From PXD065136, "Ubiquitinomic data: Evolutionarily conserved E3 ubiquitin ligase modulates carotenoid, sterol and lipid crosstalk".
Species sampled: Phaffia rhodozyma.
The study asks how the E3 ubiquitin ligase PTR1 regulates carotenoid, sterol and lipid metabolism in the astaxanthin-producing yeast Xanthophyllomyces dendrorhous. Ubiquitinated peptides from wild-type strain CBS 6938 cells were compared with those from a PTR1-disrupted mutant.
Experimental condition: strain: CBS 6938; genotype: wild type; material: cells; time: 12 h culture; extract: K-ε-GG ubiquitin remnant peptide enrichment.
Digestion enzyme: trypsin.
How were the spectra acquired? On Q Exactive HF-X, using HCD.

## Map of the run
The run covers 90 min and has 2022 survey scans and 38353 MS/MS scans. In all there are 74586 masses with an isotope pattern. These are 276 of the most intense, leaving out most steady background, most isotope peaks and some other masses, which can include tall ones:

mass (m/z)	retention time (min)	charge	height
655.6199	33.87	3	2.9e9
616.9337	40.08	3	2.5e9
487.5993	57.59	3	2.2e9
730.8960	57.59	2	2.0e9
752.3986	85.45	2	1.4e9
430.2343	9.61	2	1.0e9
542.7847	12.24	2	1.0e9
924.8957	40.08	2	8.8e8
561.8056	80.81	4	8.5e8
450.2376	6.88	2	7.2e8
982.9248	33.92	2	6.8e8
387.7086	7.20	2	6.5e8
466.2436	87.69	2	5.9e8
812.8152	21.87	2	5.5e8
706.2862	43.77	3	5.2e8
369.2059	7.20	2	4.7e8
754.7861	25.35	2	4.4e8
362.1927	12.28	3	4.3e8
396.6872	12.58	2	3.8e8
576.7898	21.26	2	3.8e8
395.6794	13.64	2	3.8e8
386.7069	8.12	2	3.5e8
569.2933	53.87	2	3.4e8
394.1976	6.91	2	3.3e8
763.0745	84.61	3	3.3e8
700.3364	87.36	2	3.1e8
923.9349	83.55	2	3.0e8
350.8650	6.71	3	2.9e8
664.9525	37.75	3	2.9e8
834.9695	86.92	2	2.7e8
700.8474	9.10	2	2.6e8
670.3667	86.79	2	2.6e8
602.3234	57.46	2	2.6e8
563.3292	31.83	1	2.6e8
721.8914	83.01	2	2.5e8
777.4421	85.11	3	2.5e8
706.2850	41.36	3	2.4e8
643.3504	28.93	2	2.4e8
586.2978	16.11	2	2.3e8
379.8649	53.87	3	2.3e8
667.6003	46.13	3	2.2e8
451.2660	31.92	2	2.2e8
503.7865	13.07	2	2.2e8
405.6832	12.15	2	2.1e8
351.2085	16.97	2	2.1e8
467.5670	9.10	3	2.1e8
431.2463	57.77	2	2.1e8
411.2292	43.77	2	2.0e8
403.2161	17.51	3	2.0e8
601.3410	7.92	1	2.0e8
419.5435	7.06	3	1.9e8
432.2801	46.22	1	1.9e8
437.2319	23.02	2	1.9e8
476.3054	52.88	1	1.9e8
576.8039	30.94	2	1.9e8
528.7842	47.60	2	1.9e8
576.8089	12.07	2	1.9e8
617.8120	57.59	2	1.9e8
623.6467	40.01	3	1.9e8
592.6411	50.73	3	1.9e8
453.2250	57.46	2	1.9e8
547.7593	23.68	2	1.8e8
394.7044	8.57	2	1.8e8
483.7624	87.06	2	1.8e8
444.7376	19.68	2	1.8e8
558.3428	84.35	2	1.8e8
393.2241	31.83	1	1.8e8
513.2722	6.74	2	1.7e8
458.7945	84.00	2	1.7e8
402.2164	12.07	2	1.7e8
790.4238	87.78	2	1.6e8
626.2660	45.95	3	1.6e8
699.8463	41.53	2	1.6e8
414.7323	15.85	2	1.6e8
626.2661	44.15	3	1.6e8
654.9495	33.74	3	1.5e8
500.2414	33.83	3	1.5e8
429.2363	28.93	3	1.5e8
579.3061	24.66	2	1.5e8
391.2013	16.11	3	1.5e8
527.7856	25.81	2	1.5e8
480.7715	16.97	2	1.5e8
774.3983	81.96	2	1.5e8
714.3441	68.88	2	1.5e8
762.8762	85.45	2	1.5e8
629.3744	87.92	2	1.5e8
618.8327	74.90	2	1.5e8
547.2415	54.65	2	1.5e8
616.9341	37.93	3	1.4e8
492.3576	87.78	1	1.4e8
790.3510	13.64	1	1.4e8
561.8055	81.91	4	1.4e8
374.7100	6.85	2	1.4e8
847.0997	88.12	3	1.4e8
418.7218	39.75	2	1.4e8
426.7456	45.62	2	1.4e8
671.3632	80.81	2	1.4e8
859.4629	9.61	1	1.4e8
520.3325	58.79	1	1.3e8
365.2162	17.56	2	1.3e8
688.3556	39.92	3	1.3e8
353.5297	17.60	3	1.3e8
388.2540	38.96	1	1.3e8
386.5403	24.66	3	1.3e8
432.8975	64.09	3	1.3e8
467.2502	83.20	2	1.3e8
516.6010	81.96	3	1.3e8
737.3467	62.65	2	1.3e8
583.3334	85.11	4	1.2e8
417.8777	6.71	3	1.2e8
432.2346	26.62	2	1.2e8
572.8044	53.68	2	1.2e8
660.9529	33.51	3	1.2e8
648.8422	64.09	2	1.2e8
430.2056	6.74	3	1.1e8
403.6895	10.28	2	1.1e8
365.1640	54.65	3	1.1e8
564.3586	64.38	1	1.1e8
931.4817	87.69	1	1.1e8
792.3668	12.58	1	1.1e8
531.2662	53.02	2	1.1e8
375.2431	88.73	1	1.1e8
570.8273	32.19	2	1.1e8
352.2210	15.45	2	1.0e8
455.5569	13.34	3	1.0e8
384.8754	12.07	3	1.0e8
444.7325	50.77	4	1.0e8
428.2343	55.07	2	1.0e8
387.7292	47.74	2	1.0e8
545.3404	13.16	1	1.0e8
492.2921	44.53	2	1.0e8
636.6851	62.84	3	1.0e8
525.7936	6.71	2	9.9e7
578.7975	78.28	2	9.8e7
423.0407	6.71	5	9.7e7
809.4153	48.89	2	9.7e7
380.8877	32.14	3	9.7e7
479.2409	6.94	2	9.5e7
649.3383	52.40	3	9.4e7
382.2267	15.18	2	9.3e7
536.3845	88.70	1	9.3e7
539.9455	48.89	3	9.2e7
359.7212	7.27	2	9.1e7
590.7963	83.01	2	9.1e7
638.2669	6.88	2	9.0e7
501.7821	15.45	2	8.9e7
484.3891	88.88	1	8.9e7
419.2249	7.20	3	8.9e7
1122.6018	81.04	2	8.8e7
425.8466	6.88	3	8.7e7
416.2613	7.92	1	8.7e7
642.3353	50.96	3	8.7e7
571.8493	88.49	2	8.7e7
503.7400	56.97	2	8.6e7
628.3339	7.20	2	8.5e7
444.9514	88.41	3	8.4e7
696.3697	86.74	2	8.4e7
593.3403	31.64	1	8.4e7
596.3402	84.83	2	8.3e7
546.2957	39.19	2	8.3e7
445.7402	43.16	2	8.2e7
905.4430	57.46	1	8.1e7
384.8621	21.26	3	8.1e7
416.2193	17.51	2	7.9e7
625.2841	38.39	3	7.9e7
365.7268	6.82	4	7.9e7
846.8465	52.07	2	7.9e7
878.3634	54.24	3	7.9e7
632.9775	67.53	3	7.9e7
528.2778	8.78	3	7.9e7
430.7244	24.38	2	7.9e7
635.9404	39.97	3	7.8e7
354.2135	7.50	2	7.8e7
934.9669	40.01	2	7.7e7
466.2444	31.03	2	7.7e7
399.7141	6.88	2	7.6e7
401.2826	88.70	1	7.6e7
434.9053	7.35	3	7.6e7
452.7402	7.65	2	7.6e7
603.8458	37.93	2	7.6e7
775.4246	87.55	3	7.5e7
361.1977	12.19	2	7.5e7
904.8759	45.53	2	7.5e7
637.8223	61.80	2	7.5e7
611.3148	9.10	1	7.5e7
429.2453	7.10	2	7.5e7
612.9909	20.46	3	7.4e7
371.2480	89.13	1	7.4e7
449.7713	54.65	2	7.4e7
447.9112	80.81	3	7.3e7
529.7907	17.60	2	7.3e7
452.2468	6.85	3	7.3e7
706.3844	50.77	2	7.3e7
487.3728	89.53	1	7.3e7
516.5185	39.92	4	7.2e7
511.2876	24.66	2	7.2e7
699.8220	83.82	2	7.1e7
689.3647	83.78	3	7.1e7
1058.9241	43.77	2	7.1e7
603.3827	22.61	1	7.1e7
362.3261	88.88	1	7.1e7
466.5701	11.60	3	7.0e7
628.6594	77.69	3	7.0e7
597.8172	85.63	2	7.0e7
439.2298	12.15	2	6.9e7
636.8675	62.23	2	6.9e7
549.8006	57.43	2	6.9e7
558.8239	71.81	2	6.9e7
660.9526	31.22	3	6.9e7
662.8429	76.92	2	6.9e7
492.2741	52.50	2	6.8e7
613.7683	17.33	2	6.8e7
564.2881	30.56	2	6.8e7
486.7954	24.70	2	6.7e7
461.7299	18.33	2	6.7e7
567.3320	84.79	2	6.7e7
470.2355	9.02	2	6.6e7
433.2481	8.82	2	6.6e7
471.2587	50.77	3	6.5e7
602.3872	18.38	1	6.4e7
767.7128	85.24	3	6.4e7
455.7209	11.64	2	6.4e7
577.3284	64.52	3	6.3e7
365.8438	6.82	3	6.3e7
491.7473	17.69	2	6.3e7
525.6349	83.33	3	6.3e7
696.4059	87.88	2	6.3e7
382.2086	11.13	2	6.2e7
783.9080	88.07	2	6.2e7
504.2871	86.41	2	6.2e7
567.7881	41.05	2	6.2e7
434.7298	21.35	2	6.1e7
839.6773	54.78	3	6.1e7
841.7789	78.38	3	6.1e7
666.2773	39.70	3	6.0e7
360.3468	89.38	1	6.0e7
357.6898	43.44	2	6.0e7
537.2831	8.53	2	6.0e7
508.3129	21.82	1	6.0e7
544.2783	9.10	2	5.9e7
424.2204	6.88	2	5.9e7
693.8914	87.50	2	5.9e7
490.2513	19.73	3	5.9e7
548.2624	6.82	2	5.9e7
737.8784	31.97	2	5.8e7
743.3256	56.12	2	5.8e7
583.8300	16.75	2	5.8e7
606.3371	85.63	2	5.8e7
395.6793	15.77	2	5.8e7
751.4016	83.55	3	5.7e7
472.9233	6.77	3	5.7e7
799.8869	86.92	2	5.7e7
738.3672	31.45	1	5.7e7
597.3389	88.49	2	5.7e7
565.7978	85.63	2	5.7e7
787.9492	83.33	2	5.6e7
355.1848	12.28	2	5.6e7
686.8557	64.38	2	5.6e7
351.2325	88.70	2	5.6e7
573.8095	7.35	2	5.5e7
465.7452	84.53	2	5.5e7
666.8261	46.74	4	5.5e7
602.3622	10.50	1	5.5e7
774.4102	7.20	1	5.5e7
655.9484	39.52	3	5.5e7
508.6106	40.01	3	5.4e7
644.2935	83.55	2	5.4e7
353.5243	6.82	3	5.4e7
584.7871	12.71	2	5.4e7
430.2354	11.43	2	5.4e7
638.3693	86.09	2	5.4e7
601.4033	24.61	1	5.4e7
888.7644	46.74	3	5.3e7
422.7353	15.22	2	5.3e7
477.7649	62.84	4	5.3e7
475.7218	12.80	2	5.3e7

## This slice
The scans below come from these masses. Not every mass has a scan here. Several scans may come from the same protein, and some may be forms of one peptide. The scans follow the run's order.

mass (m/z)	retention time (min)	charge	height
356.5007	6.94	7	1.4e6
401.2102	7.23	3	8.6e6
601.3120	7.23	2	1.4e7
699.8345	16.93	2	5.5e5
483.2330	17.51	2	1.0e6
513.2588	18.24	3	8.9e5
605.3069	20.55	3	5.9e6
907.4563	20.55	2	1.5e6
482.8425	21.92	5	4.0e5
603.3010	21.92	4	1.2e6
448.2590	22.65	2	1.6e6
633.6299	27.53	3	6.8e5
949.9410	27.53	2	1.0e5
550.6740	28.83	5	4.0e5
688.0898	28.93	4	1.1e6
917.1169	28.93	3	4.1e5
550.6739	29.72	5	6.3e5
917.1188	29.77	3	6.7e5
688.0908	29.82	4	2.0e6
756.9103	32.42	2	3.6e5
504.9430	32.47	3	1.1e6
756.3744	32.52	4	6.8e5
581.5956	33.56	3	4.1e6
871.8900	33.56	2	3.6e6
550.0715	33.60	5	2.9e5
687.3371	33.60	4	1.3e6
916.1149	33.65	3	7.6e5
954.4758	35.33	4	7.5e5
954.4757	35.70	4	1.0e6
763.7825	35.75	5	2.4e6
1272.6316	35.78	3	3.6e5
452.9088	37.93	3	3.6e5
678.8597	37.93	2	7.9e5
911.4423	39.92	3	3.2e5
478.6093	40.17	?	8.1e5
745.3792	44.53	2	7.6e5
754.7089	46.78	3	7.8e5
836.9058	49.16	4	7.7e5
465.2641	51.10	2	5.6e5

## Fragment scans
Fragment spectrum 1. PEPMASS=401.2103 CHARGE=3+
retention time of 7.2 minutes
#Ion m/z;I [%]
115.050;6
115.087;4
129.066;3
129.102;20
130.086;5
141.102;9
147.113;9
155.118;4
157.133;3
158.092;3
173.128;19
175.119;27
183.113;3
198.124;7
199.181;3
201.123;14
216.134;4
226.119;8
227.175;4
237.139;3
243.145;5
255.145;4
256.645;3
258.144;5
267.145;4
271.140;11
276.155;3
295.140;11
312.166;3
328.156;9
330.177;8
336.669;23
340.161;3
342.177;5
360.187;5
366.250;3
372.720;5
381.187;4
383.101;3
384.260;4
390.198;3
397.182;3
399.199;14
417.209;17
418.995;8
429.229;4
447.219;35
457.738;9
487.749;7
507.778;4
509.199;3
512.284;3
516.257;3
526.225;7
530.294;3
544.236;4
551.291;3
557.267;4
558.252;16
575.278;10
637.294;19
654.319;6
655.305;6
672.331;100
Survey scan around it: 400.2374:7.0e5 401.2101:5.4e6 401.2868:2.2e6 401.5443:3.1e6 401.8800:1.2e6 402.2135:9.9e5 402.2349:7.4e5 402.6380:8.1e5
Best match: LSSK(gg)PQGNEK, probability 0.99
Matched peaks:
147.113: y1 +K
276.155: y2 +E
390.198: y3 +N
447.219: y4 +G
575.278: y5 +Q
672.331: y6 +P
336.669: y6++
457.738: y7++ +K(gg)
201.123: b2 +LS
530.294: b4 +SK(gg)
129.102: y1-H2O
130.086: y1-NH3
258.144: y2-H2O
557.267: y5-H2O
558.252: y5-NH3
654.319: y6-H2O
655.305: y6-NH3
328.156: y6-NH3++
183.113: b2-H2O
512.284: b4-H2O
256.645: b4-H2O++
173.128: a2
198.124: internal PQ-CO
226.119: internal PQ
312.166: internal SK(gg)-H2O
330.177: internal SK(gg)
397.182: internal PQGN
399.199: internal SSK(gg)-H2O
417.209: internal SSK(gg)
526.225: internal PQGNE

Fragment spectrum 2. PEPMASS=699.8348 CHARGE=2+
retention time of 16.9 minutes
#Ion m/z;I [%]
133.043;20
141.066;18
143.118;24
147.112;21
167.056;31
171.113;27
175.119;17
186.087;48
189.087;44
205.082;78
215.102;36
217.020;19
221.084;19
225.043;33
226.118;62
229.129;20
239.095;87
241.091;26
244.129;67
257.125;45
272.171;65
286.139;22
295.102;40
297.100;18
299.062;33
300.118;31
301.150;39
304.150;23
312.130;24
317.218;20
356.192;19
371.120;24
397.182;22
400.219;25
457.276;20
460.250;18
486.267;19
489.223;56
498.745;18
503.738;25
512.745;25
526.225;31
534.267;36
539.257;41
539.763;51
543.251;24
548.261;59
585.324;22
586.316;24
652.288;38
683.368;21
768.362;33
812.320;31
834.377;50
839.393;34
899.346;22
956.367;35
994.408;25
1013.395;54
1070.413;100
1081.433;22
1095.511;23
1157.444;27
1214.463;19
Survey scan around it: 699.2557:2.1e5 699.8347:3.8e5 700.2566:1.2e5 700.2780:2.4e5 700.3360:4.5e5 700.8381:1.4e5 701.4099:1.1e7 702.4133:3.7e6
Best match: PQGNEK(gg)AGGAAVDA, probability 0.99
Matched peaks:
205.082: y2 +DA
304.150: y3 +V
226.118: b2 +PQ
397.182: b4 +GN
526.225: b5 +E
768.362: b6 +K(gg)
839.393: b7 +A
512.745: b10++ +GGA
1095.511: b11 +A
548.261: b11++
286.139: y3-H2O
503.738: b10-H2O++
539.257: b11-H2O++
186.087: internal AGG
257.125: internal AGGA
543.251: internal GNEK(gg)
539.763: b11-H2O++ 13C

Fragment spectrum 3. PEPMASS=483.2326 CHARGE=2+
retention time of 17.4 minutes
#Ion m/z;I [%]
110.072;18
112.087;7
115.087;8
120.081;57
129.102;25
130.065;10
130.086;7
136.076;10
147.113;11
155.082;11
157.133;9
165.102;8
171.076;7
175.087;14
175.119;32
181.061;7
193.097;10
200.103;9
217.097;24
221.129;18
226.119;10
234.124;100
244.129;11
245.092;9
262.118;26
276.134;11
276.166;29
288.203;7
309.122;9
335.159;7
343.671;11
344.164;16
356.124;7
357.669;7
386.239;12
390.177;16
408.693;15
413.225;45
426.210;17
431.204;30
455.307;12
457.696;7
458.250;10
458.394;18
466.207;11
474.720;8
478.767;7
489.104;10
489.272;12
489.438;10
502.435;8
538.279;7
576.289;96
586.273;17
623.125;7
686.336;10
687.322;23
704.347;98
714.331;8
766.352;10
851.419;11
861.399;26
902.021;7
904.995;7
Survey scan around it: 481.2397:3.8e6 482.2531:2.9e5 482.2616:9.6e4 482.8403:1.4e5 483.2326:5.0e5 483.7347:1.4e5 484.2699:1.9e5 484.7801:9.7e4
Best match: NFQYHTR, probability 0.99
Matched peaks:
175.119: y1 +R
276.166: y2 +T
413.225: y3 +H
576.289: y4 +Y
704.347: y5 +Q
851.419: y6 +F
426.210: y6++
262.118: b2 +NF
390.177: b3 +Q
686.336: y5-H2O
687.322: y5-NH3
343.671: y5-H2O++
344.164: y5-NH3++
245.092: b2-NH3
234.124: a2
474.720: precursor-NH3++
276.134: internal FQ
110.072: imm. H
112.087: imm. R-NH3
120.081: imm. F
136.076: imm. Y

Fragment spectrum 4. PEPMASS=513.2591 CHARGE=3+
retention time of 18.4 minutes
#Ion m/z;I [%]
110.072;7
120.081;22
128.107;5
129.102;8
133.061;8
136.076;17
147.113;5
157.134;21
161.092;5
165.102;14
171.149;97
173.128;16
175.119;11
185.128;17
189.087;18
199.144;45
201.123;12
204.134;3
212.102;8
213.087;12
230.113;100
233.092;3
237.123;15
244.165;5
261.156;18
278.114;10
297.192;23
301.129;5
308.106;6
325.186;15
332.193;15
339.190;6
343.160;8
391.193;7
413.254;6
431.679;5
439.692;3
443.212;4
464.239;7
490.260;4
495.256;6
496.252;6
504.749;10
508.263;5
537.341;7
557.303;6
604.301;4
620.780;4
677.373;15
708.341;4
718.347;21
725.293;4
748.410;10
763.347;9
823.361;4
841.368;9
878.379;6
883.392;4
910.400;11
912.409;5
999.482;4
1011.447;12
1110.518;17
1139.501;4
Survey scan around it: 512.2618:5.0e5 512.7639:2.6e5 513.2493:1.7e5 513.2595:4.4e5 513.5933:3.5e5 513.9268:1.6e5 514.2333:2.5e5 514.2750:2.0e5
Best match: VVVTSDAEHK(gg)QPN, probability 0.75
Matched peaks:
133.061: y1 +N
230.113: y2 +P
1139.501: y9
620.780: y10++ +T
199.144: b2 +VV
212.102: y2-H2O
213.087: y2-NH3
171.149: a2
508.263: internal HK(gg)Q
110.072: imm. H

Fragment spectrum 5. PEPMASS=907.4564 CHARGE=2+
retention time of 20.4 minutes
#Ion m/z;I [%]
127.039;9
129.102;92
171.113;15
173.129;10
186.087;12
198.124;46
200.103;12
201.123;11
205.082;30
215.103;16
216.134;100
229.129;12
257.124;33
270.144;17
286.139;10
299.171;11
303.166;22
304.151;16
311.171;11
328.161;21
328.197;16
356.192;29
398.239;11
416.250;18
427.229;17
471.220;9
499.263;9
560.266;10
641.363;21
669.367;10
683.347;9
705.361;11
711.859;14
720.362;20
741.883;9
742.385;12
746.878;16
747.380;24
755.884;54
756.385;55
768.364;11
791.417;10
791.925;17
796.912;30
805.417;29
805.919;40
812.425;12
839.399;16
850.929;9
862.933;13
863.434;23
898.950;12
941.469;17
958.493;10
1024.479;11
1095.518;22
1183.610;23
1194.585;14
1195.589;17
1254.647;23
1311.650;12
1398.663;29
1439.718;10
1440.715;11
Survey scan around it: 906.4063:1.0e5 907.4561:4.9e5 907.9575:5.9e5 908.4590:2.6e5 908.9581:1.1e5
Relative to scan 2, the neutral mass is about 415.24 Da heavier. Shared peaks include that scan's y2 and y3. Moved by the same mass: that scan's b2 to 641.363 (b6 here), b4 to 812.425 (b8 here), b5 to 941.469 (b9 here), b6 to 1183.610 (b10 here), b7 to 1254.647 (b11 here).
Best match: LSSKPQGNEK(gg)AGGAAVDA, probability 0.99
Matched peaks:
205.082: y2 +DA
304.151: y3 +V
560.266: y7
1398.663: y14
201.123: b2 +LS
416.250: b4 +SK
641.363: b6 +PQ
812.425: b8 +GN
941.469: b9 +E
1183.610: b10 +K(gg)
1254.647: b11 +A
1311.650: b12 +G
1439.718: b14 +GA
720.362: b14++
755.884: b15++ +A
805.417: b16++ +V
862.933: b17++ +D
286.139: y3-H2O
270.144: b3-H2O
398.239: b4-H2O
711.859: b14-NH3++
746.878: b15-H2O++
747.380: b15-NH3++
796.912: b16-NH3++
173.129: a2
898.950: precursor-NH3++
186.087: internal AGG
200.103: internal GAA
257.124: internal AGGA
299.171: internal GAAV
303.166: internal SSK
768.364: internal PQGNEK(gg)
756.385: b15++ 13C
805.919: b16++ 13C
863.434: b17++ 13C
1440.715: b14 13C

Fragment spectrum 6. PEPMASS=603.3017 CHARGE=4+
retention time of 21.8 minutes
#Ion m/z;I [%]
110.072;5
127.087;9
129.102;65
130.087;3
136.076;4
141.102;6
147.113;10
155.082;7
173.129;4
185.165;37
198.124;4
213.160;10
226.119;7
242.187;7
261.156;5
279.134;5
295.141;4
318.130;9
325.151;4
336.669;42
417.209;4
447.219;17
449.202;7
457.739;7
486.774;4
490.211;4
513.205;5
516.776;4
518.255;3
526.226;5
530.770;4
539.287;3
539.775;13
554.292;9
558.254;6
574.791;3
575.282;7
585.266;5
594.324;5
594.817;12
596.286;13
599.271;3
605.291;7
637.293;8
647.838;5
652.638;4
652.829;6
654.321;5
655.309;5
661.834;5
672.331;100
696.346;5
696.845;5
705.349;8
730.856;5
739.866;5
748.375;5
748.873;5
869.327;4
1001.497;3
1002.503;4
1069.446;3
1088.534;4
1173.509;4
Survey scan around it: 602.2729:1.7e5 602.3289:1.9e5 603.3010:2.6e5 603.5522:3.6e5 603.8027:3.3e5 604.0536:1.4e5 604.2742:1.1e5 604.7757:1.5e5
Against scan 1, the neutral mass is about 1208.57 Da heavier. The peaks in common include scan 1's y1, y4, y5, y6, y6++ and y7++.
Best match: VIKPEDHSESSLSSK(gg)PQGNEK, probability 0.99
Matched peaks:
147.113: y1 +K
447.219: y4 +GNE
575.282: y5 +Q
672.331: y6 +P
336.669: y6++
457.739: y7++ +K(gg)
1001.497: y8 +S
1088.534: y9 +S
213.160: b2 +VI
518.255: b9++
605.291: b11++ +SS
661.834: b12++ +L
705.349: b13++ +S
129.102: y1-H2O
130.087: y1-NH3
558.254: y5-NH3
279.134: y5-H2O++
654.321: y6-H2O
655.309: y6-NH3
596.286: b11-H2O++
652.829: b12-H2O++
696.346: b13-H2O++
739.866: b14-H2O++
185.165: a2
198.124: internal PQ-CO
226.119: internal PQ
242.187: internal IK
417.209: internal SSK(gg)
526.226: internal PQGNE
110.072: imm. H
696.845: b13-H2O++ 13C
1002.503: y8 13C

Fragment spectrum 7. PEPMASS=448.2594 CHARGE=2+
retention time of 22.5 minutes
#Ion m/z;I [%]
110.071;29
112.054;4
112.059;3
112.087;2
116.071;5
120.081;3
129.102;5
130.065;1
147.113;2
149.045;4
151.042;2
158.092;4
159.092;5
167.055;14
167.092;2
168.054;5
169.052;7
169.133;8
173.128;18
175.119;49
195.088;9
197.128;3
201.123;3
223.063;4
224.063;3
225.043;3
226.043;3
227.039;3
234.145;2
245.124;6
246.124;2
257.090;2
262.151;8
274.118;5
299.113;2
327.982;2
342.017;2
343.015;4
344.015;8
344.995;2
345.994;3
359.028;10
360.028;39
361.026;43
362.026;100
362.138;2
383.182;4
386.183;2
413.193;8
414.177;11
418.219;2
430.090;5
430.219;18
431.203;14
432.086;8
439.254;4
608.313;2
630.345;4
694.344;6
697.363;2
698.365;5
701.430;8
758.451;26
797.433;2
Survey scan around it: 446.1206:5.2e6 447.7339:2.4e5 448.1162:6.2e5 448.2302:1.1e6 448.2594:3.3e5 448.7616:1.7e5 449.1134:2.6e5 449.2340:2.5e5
Best match: HGGSGLVLR, probability 0.99
Matched peaks:
175.119: y1 +R
701.430: y7
758.451: y8 +G
195.088: b2 +HG
608.313: b7
158.092: y1-NH3
246.124: b6-H2O++
167.092: a2
439.254: precursor-H2O++
110.071: imm. H
112.087: imm. R-NH3

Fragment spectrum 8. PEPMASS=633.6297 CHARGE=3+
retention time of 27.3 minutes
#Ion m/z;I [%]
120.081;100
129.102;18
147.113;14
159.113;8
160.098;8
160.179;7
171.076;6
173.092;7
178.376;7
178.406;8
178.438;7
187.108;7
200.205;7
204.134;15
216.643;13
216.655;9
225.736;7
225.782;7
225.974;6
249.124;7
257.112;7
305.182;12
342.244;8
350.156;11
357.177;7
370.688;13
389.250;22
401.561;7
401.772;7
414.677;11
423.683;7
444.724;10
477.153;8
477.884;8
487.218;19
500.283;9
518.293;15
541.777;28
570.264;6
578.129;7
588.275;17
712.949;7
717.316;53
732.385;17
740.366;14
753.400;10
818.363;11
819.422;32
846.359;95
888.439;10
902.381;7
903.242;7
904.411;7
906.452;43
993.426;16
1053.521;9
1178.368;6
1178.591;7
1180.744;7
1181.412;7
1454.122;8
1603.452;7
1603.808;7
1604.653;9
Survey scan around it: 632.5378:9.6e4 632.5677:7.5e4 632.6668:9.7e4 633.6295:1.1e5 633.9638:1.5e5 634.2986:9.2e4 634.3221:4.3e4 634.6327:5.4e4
Best match: RGSEGTEEFSSVDEK(gg)K, probability 0.99
Matched peaks:
147.113: y1 +K
389.250: y2 +K(gg)
518.293: y3 +E
732.385: y5 +VD
819.422: y6 +S
906.452: y7 +S
1053.521: y8 +F
588.275: b6
717.316: b7 +E
846.359: b8 +E
423.683: b8++
993.426: b9 +F
129.102: y1-H2O
500.283: y3-H2O
888.439: y7-H2O
444.724: y7-H2O++
570.264: b6-H2O
350.156: b7-H2O++
414.677: b8-H2O++
818.363: a8
159.113: internal SV-CO
187.108: internal SV
487.218: internal DEK(gg)
120.081: imm. F

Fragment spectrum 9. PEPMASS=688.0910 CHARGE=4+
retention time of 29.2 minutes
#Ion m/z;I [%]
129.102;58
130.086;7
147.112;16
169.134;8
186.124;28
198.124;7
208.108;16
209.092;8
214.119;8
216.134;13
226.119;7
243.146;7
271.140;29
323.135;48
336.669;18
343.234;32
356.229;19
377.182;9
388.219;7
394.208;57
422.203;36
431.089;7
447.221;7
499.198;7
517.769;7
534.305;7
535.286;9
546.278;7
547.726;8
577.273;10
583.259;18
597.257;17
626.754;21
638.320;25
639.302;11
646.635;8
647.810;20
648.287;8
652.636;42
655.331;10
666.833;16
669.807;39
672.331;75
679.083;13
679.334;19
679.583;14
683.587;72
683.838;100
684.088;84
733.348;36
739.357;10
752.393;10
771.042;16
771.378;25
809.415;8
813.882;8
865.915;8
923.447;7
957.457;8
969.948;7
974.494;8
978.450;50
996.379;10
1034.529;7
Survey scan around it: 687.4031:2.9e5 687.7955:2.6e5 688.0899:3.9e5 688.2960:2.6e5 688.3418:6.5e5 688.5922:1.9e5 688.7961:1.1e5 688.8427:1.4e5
Compared with scan 6, this peptide measures about 339.16 Da heavier. Recurring here: that scan's y1, y4, y6 and y6++.
Best match: QPNVIK(gg)PEDHSESSLSSKPQGNEK, probability 0.90
Matched peaks:
147.112: y1 +K
447.221: y4 +GNE
672.331: y6 +PQ
336.669: y6++
974.494: y9 +SSK
739.357: y14++
577.273: y16+++ +DH
978.450: y18++ +PE
652.636: y18+++
733.348: y19+++ +K(gg)
771.042: y20+++ +I
226.119: b2 +QP
129.102: y1-H2O
130.086: y1-NH3
957.457: y9-NH3
208.108: b2-H2O
209.092: b2-NH3
323.135: b3-NH3
422.203: b4-NH3
534.305: b5-H2O
535.286: b5-NH3
198.124: a2
683.587: precursor-H2O++++
683.838: precursor-NH3++++
186.124: internal NV-CO
214.119: internal NV
216.134: internal SK
356.229: internal IK(gg)
684.088: precursor-NH3++++ 13C
771.378: y20+++ 13C

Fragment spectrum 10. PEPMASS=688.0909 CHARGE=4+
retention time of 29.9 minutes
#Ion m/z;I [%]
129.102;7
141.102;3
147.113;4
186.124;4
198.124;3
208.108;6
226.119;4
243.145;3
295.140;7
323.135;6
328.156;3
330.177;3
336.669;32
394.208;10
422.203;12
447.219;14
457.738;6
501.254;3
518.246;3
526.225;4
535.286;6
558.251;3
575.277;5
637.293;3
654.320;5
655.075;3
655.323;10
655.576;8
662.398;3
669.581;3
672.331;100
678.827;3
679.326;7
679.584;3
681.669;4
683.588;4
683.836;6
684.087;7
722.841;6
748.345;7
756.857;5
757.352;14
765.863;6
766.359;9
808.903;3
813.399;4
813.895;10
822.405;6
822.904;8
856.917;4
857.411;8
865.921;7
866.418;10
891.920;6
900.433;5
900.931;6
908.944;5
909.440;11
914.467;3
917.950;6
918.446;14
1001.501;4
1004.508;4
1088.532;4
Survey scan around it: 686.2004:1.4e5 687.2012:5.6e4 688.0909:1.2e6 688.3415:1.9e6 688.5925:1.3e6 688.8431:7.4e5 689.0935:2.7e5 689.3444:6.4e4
The same precursor as scan 9. A modification may sit on another residue here, which would move the fragments between the two sites. The peaks in common include that scan's b2, y1, y4, y6 and y6++.
Best match: QPNVIKPEDHSESSLSSK(gg)PQGNEK, probability 0.90
Matched peaks:
147.113: y1 +K
447.219: y4 +GNE
575.277: y5 +Q
672.331: y6 +P
336.669: y6++
914.467: y7 +K(gg)
457.738: y7++
1001.501: y8 +S
501.254: y8++
1088.532: y9 +S
226.119: b2 +QP
918.446: b17++
129.102: y1-H2O
558.251: y5-NH3
654.320: y6-H2O
328.156: y6-NH3++
208.108: b2-H2O
323.135: b3-NH3
422.203: b4-NH3
535.286: b5-NH3
662.398: b6-H2O
1004.508: b9-NH3
678.827: b12-H2O++
679.326: b12-NH3++
722.841: b13-NH3++
765.863: b14-H2O++
766.359: b14-NH3++
822.405: b15-H2O++
822.904: b15-NH3++
865.921: b16-H2O++
866.418: b16-NH3++
909.440: b17-H2O++
198.124: a2
683.588: precursor-H2O++++
683.836: precursor-NH3++++
330.177: internal SK(gg)
526.225: internal PQGNE
684.087: precursor-NH3++++ 13C

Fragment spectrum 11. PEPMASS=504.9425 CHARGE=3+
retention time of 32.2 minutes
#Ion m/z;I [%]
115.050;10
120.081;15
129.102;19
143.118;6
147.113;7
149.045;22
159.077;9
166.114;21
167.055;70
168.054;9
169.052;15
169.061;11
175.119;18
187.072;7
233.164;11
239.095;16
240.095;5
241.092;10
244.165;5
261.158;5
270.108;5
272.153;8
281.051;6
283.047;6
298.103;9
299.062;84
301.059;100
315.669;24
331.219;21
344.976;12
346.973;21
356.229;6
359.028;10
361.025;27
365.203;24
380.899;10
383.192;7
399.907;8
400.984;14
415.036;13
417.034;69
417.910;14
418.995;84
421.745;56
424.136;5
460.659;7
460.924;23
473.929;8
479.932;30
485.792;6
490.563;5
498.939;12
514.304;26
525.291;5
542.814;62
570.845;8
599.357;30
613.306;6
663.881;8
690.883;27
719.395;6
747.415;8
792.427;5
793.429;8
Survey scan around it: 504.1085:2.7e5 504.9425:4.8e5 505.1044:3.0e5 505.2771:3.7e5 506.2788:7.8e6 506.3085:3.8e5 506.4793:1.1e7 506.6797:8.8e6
Best match: EGEIK(gg)IVSPDRR, probability 0.99
Matched peaks:
175.119: y1 +R
331.219: y2 +R
166.114: y2++
272.153: y4++ +PD
315.669: y5++ +S
365.203: y6++ +V
421.745: y7++ +I
542.814: y8++ +K(gg)
599.357: y9++ +I
399.907: y9+++
663.881: y10++ +E
187.072: b2 +EG
525.291: y4-H2O
613.306: y5-NH3
169.061: b2-H2O
298.103: b3-H2O
159.077: a2
498.939: precursor-H2O+++

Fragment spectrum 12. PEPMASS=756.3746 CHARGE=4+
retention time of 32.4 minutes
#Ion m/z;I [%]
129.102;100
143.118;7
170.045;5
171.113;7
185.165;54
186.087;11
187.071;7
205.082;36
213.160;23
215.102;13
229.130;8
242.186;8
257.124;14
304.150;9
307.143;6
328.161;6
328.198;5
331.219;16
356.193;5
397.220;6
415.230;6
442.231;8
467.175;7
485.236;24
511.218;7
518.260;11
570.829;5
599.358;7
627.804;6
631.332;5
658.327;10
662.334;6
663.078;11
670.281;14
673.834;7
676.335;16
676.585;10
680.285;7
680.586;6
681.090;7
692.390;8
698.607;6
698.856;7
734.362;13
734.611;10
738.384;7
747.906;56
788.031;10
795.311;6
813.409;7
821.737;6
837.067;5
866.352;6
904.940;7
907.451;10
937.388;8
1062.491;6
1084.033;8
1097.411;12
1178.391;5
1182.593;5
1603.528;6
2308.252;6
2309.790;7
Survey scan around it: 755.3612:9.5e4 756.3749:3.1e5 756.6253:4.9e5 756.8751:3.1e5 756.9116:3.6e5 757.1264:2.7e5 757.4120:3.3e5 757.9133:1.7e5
Best match: VIKPEDHSESSLSSKPQGNEK(gg)AGGAAVDA, probability 0.50; or VIKPEDHSESSLSSK(gg)PQGNEKAGGAAVDA, probability 0.10
Same sequence; the site is what is uncertain.
Matched peaks, assuming the first:
205.082: y2 +DA
304.150: y3 +V
907.451: y18++
213.160: b2 +VI
518.260: b9++
821.737: b22+++
187.071: y2-H2O
485.236: y6-H2O
185.165: a2
186.087: internal AGG
257.124: internal AGGA

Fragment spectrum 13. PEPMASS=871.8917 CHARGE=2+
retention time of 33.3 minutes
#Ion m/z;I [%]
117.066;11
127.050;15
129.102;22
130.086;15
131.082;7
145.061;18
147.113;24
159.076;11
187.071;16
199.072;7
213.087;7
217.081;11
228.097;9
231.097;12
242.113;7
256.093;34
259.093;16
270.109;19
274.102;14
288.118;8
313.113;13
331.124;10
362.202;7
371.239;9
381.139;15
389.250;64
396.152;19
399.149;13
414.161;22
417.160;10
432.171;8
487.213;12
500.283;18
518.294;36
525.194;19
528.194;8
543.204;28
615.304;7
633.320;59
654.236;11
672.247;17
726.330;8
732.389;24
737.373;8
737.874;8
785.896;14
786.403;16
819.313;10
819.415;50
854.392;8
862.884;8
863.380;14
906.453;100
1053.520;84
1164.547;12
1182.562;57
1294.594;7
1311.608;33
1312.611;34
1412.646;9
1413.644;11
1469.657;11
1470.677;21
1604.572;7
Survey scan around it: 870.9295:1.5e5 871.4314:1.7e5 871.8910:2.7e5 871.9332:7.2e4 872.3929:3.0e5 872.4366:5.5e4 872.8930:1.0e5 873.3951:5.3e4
Relative to scan 8, the neutral mass is about 156.10 Da lighter. The peaks in common include that scan's y1, y2, y3, y5, y6, y7 and y8. Shifted by that mass: scan 8's b6 to 432.171 (b5 here).
Best match: GSEGTEEFSSVDEK(gg)K, probability 0.99
Matched peaks:
147.113: y1 +K
389.250: y2 +K(gg)
518.294: y3 +E
633.320: y4 +D
732.389: y5 +V
819.415: y6 +S
906.453: y7 +S
1053.520: y8 +F
1182.562: y9 +E
1311.608: y10 +E
1412.646: y11 +T
145.061: b2 +GS
274.102: b3 +E
331.124: b4 +G
432.171: b5 +T
129.102: y1-H2O
130.086: y1-NH3
371.239: y2-H2O
500.283: y3-H2O
615.304: y4-H2O
1164.547: y9-H2O
726.330: y12-H2O++
127.050: b2-H2O
256.093: b3-H2O
313.113: b4-H2O
414.161: b5-H2O
543.204: b6-H2O
672.247: b7-H2O
819.313: b8-H2O
117.066: a2
862.884: precursor-H2O++
863.380: precursor-NH3++
131.082: internal GT-CO
159.076: internal GT
187.071: internal EG
199.072: internal SE-H2O
213.087: internal TE-H2O
217.081: internal SE
231.097: internal TE
259.093: internal EE
270.109: internal EGT-H2O
288.118: internal EGT
417.160: internal EGTE
487.213: internal DEK(gg)
1312.611: y10 13C
1413.644: y11 13C

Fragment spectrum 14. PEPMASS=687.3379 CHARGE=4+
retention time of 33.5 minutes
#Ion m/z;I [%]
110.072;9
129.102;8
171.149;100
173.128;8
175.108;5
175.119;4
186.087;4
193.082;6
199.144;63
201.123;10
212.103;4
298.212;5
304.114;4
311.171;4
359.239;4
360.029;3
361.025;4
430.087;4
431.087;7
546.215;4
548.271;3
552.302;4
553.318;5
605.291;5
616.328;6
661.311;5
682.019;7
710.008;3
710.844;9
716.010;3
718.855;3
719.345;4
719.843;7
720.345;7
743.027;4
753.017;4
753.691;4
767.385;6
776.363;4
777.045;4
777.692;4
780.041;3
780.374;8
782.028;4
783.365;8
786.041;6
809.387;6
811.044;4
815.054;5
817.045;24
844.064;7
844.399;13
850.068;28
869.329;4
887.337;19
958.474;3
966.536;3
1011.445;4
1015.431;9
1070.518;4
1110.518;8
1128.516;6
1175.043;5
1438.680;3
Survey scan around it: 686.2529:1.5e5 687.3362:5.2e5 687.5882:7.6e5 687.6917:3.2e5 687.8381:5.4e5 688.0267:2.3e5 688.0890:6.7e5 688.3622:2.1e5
Best match: VVVTSDAEHK(gg)QPNVIKPEDHSESS, probability 0.90
Matched peaks:
193.082: y2 +SS
546.215: y5 +HSE
887.337: y8 +PED
1015.431: y9 +K
1128.516: y10 +I
1438.680: y13 +PNV
719.843: y13++
716.010: y18+++
783.365: y20+++ +SD
817.045: y21+++ +T
850.068: y22+++ +V
199.144: b2 +VV
298.212: b3 +V
304.114: y3-H2O
869.329: y8-H2O
605.291: y11-H2O++
710.844: y13-H2O++
171.149: a2
173.128: internal VT-CO
201.123: internal VT
212.103: internal PN
311.171: internal PNV
110.072: imm. H
720.345: y13++ 13C

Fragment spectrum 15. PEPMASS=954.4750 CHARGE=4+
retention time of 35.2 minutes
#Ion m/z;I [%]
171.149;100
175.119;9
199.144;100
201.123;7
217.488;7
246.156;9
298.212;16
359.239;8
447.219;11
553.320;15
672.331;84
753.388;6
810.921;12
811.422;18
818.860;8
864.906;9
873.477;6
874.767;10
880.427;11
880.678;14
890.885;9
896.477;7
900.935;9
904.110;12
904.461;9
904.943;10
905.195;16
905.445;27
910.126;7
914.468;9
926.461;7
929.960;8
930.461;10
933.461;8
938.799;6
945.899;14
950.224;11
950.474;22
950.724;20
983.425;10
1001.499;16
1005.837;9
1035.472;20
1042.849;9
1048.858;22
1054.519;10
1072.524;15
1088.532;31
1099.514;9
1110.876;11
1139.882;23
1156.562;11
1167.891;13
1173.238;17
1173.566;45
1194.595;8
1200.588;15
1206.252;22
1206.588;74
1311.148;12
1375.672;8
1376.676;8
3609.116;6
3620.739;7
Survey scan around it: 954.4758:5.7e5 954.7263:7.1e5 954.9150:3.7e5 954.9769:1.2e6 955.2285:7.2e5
Relative to scan 10, the neutral mass is about 1065.54 Da heavier. Recurring here: scan 10's y4, y6, y7, y8 and y9.
Best match: VVVTSDAEHKQPNVIKPEDHSESSLSSK(gg)PQGNEK, probability 0.90
Matched peaks:
447.219: y4
672.331: y6 +PQ
914.468: y7 +K(gg)
1001.499: y8 +S
1088.532: y9 +S
1375.672: y12 +SSL
864.906: y15++ +HSE
1035.472: y18++ +PED
1099.514: y19++ +K
1311.148: y23++
1173.238: y31+++
1206.252: y32+++ +V
904.943: y32++++
199.144: b2 +VV
298.212: b3 +V
873.477: b16++
938.799: b26+++
171.149: a2
950.224: precursor-NH3++++
201.123: internal VT
905.195: y32++++ 13C
905.445: y32++++ 13C2
950.474: precursor-NH3++++ 13C
950.724: precursor-NH3++++ 13C2
1173.566: y31+++ 13C
1206.588: y32+++ 13C
1376.676: y12 13C

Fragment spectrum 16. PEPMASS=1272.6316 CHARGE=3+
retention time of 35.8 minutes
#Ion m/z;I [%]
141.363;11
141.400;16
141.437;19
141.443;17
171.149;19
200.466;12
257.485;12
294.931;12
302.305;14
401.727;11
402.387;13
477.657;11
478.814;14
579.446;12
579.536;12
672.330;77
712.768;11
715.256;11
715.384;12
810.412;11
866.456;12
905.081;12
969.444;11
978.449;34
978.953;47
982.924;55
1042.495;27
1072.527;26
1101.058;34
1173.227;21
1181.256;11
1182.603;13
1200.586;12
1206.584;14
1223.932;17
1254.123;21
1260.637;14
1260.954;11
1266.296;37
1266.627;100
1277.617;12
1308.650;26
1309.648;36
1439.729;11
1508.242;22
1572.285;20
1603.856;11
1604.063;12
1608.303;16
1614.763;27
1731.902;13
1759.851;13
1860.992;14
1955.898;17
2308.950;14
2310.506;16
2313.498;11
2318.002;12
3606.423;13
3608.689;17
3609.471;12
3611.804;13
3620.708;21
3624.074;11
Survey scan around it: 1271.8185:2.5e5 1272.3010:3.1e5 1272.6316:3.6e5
Best match: VVVTSDAEHK(gg)QPNVIKPEDHSESSLSSKPQGNEK via the M+1 peak, probability 0.50; or VVVTSDAEHK(gg)Q(deam)PNVIKPEDHSESSLSSKPQGNEK, probability 0.10
Deamidation and a 13C precursor both add about 1 Da.
Matched peaks, assuming the first:
672.330: y6
1614.763: y15
1955.898: y18 +PED
978.449: y18++
1042.495: y19++ +K
1254.123: y23++
1173.227: y31+++
1308.650: b11
1731.902: b15
866.456: b15++
1101.058: b19++
1277.617: b22++ +HSE
1508.242: b27++
1572.285: b28++ +K
969.444: y18-H2O++
1309.648: y24-NH3++
171.149: a2
1266.296: precursor-H2O+++
1266.627: precursor-NH3+++
978.953: y18++ 13C

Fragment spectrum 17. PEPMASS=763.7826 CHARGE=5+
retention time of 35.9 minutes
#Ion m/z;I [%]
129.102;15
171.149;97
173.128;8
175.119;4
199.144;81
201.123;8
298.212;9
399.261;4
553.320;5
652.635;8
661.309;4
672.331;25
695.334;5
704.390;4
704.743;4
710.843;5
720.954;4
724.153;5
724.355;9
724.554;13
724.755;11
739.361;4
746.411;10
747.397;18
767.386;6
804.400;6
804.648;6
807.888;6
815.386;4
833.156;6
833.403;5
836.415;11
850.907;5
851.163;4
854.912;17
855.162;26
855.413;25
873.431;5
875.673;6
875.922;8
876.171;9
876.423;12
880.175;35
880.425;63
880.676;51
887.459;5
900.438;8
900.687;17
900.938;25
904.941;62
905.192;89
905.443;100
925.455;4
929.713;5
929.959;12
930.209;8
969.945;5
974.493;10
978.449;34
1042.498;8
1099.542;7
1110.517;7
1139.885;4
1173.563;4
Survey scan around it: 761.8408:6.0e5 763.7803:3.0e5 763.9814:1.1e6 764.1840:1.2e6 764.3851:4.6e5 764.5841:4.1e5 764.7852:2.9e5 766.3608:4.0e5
Same neutral mass as scan 15, at another charge. A modification may sit on another residue here, which would move the fragments between the two sites. Shared peaks include that scan's b2, b3 and y6.
Best match: VVVTSDAEHK(gg)QPNVIKPEDHSESSLSSKPQGNEK, probability 0.90
Matched peaks:
672.331: y6
887.459: y8 +SK
974.493: y9 +S
739.361: y14++
807.888: y15++ +H
978.449: y18++ +PED
652.635: y18+++
1042.498: y19++ +K
695.334: y19+++
836.415: y23+++
724.153: y32^5
199.144: b2 +VV
298.212: b3 +V
399.261: b4 +T
129.102: y1-H2O
969.945: y18-NH3++
171.149: a2
724.355: y32^5 13C
724.554: y32^5 13C2
724.755: y32^5 13C3

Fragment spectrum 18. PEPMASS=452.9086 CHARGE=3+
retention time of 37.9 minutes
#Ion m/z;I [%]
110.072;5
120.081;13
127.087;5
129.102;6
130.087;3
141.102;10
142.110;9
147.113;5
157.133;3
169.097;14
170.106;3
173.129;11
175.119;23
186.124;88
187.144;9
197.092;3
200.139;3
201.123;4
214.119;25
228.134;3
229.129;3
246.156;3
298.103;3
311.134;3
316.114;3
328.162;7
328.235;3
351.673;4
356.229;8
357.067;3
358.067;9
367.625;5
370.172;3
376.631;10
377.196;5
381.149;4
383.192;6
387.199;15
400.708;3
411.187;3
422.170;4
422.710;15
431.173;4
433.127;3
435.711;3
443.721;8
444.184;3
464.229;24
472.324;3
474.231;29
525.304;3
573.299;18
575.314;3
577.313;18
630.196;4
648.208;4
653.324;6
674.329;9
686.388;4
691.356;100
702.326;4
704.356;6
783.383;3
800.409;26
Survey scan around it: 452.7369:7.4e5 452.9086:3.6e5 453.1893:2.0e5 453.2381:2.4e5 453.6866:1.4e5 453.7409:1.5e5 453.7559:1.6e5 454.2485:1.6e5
Best match: EGEIK(gg)IVSPDR, probability 0.99
Matched peaks:
175.119: y1 +R
387.199: y3 +PD
474.231: y4 +S
573.299: y5 +V
686.388: y6 +I
316.114: b3 +EGE
370.172: y3-NH3
577.313: y9-NH3++
298.103: b3-H2O
411.187: b4-H2O
653.324: b5-H2O
Probably mixed in: NVNLSMAR (2+, m/z 452.74): b2 214.119, y2 246.156, b3 328.162, y3 377.196, y4 464.229, y6 691.356

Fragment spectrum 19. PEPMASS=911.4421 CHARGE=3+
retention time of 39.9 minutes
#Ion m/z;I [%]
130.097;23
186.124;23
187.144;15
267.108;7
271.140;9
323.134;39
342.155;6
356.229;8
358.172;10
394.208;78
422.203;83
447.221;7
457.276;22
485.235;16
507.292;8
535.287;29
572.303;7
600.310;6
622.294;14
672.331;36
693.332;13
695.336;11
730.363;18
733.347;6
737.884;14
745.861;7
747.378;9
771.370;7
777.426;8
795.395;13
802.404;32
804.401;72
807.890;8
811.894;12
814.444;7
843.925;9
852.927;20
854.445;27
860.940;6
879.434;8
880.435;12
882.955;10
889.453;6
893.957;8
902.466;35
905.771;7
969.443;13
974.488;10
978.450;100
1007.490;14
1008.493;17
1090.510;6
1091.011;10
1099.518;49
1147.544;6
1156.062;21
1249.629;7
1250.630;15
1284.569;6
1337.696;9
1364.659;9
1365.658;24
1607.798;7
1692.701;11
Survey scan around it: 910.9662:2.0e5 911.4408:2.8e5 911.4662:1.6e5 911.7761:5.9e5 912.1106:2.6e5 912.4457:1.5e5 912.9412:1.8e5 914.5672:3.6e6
Against scan 9, the neutral mass is about 17.03 Da lighter. Recurring here: scan 9's y4, y6, y9 and y18++.
Best match: (pyro)-QPNVIK(gg)PEDHSESSLSSKPQGNEK, probability 0.90
Matched peaks:
447.221: y4
672.331: y6 +PQ
974.488: y9 +SSK
807.890: y15++
978.450: y18++ +PED
1099.518: y19++ +K(gg)
1156.062: y20++ +I
323.134: b3 +(pyro)-QPN
422.203: b4 +V
535.287: b5 +I
777.426: b6 +K(gg)
969.443: y18-H2O++
1090.510: y19-H2O++
1091.011: y19-NH3++
1147.544: y20-NH3++
394.208: a4
507.292: a5
905.771: precursor-NH3+++

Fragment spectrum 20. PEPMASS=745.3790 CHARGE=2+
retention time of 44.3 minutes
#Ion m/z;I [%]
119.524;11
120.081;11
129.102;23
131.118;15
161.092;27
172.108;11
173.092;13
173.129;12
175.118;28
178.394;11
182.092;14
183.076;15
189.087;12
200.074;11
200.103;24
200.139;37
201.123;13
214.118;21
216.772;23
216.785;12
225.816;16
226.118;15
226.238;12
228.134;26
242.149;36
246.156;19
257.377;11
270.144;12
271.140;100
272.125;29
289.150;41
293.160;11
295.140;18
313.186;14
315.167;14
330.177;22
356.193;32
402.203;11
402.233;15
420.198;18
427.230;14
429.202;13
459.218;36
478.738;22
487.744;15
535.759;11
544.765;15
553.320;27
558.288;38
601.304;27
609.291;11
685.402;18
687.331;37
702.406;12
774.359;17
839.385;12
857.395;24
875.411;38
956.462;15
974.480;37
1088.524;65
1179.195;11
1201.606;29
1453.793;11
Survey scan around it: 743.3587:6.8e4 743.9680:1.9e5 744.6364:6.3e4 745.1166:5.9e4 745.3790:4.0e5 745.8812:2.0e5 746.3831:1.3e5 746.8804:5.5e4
Best match: SK(gg)EVESTVNIQAA, probability 0.99
Matched peaks:
161.092: y2 +AA
289.150: y3 +Q
402.233: y4 +I
330.177: b2 +SK(gg)
459.218: b3 +E
558.288: b4 +V
687.331: b5 +E
774.359: b6 +S
875.411: b7 +T
974.480: b8 +V
487.744: b8++
1088.524: b9 +N
544.765: b9++
1201.606: b10 +I
601.304: b10++
271.140: y3-H2O
272.125: y3-NH3
857.395: b7-H2O
429.202: b7-H2O++
956.462: b8-H2O
478.738: b8-H2O++
535.759: b9-H2O++
172.108: internal QA-CO
173.129: internal TV-CO
189.087: internal ST
200.103: internal QA
200.139: internal NI-CO
201.123: internal TV
214.118: internal VN
228.134: internal NI
242.149: internal IQ
313.186: internal IQA
315.167: internal TVN
356.193: internal NIQ
427.230: internal NIQA

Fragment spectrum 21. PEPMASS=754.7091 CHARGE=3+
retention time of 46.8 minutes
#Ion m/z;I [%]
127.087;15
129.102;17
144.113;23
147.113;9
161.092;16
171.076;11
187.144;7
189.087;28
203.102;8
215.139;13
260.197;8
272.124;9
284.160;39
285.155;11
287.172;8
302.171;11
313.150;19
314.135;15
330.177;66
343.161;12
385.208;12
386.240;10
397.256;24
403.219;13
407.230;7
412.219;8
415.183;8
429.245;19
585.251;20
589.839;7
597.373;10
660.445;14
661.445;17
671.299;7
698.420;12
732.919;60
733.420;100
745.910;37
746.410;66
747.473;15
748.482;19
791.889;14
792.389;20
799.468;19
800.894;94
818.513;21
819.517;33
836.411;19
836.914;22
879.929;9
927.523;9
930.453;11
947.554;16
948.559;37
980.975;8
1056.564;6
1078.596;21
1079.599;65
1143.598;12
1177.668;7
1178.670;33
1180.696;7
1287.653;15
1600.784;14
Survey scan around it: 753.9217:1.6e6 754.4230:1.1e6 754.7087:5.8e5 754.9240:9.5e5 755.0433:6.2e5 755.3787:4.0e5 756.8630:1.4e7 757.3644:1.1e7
Best match: TSITTSAPTDGSSEQTTTVHLK, probability 0.99
Matched peaks:
147.113: y1 +K
260.197: y2 +L
397.256: y3 +H
597.373: y5 +TV
698.420: y6 +T
799.468: y7 +T
927.523: y8 +Q
1056.564: y9 +E
1143.598: y10 +S
1287.653: y12 +GS
1600.784: y15 +PTD
800.894: y15++
836.411: y16++ +A
879.929: y17++ +S
930.453: y18++ +T
980.975: y19++ +T
189.087: b2 +TS
302.171: b3 +I
403.219: b4 +T
129.102: y1-H2O
791.889: y15-H2O++
792.389: y15-NH3++
171.076: b2-H2O
284.160: b3-H2O
385.208: b4-H2O
161.092: a2
314.135: internal PTD
836.914: y16++ 13C

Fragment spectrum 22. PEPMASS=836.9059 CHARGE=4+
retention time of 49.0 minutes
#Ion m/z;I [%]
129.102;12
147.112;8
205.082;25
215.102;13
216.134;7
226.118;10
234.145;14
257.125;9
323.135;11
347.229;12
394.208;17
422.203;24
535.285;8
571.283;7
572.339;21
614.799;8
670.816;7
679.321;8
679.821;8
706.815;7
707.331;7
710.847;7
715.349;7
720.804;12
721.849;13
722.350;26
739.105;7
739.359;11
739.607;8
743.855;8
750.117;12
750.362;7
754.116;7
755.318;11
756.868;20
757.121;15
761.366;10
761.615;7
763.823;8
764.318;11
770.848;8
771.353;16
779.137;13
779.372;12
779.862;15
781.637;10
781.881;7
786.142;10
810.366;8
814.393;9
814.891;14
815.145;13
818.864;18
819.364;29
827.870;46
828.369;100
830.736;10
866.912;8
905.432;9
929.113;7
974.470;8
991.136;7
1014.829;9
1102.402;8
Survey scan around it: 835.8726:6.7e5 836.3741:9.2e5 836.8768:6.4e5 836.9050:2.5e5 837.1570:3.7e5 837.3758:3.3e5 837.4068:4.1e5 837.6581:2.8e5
Against scan 19, this peptide measures about 612.29 Da heavier. The peaks in common include that scan's b3, b4 and b5.
Best match: (pyro)-QPNVIKPEDHSESSLSSKPQGNEK(gg)AGGAAVDA, probability 0.70; or (pyro)-QPNVIKPEDHSESSLSSK(gg)PQGNEKAGGAAVDA, probability 0.20
Same sequence; the site is what is uncertain.
Matched peaks, assuming the first:
205.082: y2 +DA
323.135: b3 +(pyro)-QPN
422.203: b4 +V
535.285: b5 +I
571.283: b10++
614.799: b11++ +S
679.321: b12++ +E
905.432: b24+++
929.113: b25+++ +A
394.208: a4
679.821: b12++ 13C

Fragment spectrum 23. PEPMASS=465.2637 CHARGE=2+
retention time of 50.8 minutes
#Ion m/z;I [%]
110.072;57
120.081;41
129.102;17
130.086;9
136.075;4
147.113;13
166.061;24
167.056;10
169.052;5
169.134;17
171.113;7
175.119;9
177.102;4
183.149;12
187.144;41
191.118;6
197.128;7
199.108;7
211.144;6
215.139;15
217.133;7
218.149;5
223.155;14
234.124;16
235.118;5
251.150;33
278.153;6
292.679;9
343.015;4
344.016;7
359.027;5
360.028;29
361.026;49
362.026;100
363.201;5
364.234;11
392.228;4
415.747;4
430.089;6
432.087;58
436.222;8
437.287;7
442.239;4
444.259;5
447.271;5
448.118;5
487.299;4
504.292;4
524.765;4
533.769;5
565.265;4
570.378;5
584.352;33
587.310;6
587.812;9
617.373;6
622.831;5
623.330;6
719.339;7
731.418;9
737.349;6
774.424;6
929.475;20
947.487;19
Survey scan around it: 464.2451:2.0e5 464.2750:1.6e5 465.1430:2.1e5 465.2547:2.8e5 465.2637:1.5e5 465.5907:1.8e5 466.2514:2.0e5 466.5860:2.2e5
Best match: TPFPIQAR, probability 0.90
Matched peaks:
175.119: y1 +R
487.299: y4 +IQA
584.352: y5 +P
292.679: y5++
731.418: y6 +F
199.108: b2 +TP
171.113: a2
120.081: imm. F

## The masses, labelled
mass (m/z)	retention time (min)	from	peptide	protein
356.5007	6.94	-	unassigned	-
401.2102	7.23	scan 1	LSSK(gg)PQGNEK	AMT1
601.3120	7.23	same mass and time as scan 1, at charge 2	LSSK(gg)PQGNEK	AMT1
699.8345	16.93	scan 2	PQGNEK(gg)AGGAAVDA	AMT1
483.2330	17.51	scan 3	NFQYHTR	20S-pre-rRNA D-site endonuclease NOB1 (A0A0F7SK01)
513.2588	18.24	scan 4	VVVTSDAEHK(gg)QPN (uncertain)	AMT1, if the peptide is right
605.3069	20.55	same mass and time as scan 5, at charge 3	LSSKPQGNEK(gg)AGGAAVDA	AMT1
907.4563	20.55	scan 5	LSSKPQGNEK(gg)AGGAAVDA	AMT1
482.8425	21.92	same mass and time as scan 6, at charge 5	VIKPEDHSESSLSSK(gg)PQGNEK	AMT1
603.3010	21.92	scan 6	VIKPEDHSESSLSSK(gg)PQGNEK	AMT1
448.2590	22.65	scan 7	HGGSGLVLR	20S-pre-rRNA D-site endonuclease NOB1 (A0A0F7SK01)
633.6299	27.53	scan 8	RGSEGTEEFSSVDEK(gg)K	Uridine permease/thiamine transporter/allantoin transport (A0A0F7SRJ8)
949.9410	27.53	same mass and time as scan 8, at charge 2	RGSEGTEEFSSVDEK(gg)K	Uridine permease/thiamine transporter/allantoin transport (A0A0F7SRJ8)
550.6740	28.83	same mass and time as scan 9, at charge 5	QPNVIK(gg)PEDHSESSLSSKPQGNEK	AMT1
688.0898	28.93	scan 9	QPNVIK(gg)PEDHSESSLSSKPQGNEK	AMT1
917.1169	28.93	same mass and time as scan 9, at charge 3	QPNVIK(gg)PEDHSESSLSSKPQGNEK	AMT1
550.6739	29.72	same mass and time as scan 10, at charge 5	QPNVIKPEDHSESSLSSK(gg)PQGNEK	AMT1
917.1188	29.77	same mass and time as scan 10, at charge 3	QPNVIKPEDHSESSLSSK(gg)PQGNEK	AMT1
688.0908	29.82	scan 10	QPNVIKPEDHSESSLSSK(gg)PQGNEK	AMT1
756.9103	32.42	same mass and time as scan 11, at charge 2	EGEIK(gg)IVSPDRR	Uridine permease/thiamine transporter/allantoin transport (A0A0F7SRJ8)
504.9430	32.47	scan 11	EGEIK(gg)IVSPDRR	Uridine permease/thiamine transporter/allantoin transport (A0A0F7SRJ8)
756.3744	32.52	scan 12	VIKPEDHSESSLSSKPQGNEK(gg)AGGAAVDA (only a guess)	AMT1, if the peptide is right
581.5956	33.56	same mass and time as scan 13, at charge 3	GSEGTEEFSSVDEK(gg)K	Uridine permease/thiamine transporter/allantoin transport (A0A0F7SRJ8)
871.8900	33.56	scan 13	GSEGTEEFSSVDEK(gg)K	Uridine permease/thiamine transporter/allantoin transport (A0A0F7SRJ8)
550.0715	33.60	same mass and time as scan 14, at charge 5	VVVTSDAEHK(gg)QPNVIKPEDHSESS	AMT1
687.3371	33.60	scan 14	VVVTSDAEHK(gg)QPNVIKPEDHSESS	AMT1
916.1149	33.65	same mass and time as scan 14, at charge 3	VVVTSDAEHK(gg)QPNVIKPEDHSESS	AMT1
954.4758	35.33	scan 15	VVVTSDAEHKQPNVIKPEDHSESSLSSK(gg)PQGNEK	AMT1
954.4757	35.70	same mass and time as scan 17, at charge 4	VVVTSDAEHK(gg)QPNVIKPEDHSESSLSSKPQGNEK	AMT1
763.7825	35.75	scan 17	VVVTSDAEHK(gg)QPNVIKPEDHSESSLSSKPQGNEK	AMT1
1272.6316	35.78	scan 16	VVVTSDAEHK(gg)QPNVIKPEDHSESSLSSKPQGNEK via the M+1 peak (only a guess)	AMT1, if the peptide is right
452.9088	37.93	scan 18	EGEIK(gg)IVSPDR	Uridine permease/thiamine transporter/allantoin transport (A0A0F7SRJ8)
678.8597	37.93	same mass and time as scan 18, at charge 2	EGEIK(gg)IVSPDR	Uridine permease/thiamine transporter/allantoin transport (A0A0F7SRJ8)
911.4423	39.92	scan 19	(pyro)-QPNVIK(gg)PEDHSESSLSSKPQGNEK	AMT1
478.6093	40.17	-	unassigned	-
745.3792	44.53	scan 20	SK(gg)EVESTVNIQAA	Uridine permease/thiamine transporter/allantoin transport (A0A0F7SRJ8)
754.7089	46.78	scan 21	TSITTSAPTDGSSEQTTTVHLK	20S-pre-rRNA D-site endonuclease NOB1 (A0A0F7SK01)
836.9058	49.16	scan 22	(pyro)-QPNVIKPEDHSESSLSSKPQGNEK(gg)AGGAAVDA (site uncertain)	AMT1
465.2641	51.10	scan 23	TPFPIQAR	Uridine permease/thiamine transporter/allantoin transport (A0A0F7SRJ8)

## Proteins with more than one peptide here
- Scans 1, 2, 5, 6, 9, 10, 14, 15, 17, 19 and 22: 8 peptides of Ammonium transporter (AMT1, A0A0F7SN95, Phaffia rhodozyma). These scans cover residues 453-494 of its 494 residues. Scans 4, 12 and 16 may belong here too.
- Scans 3, 7 and 21: 3 peptides of 20S-pre-rRNA D-site endonuclease NOB1 (A0A0F7SK01, Phaffia rhodozyma). These scans cover residues 445-466, 468-474 and 493-501 of its 590 residues.
- Scans 8, 11, 13, 18, 20 and 23: 6 peptides of Uridine permease/thiamine transporter/allantoin transport (A0A0F7SRJ8, Phaffia rhodozyma). These scans cover residues 99-106 and 524-563 of its 563 residues.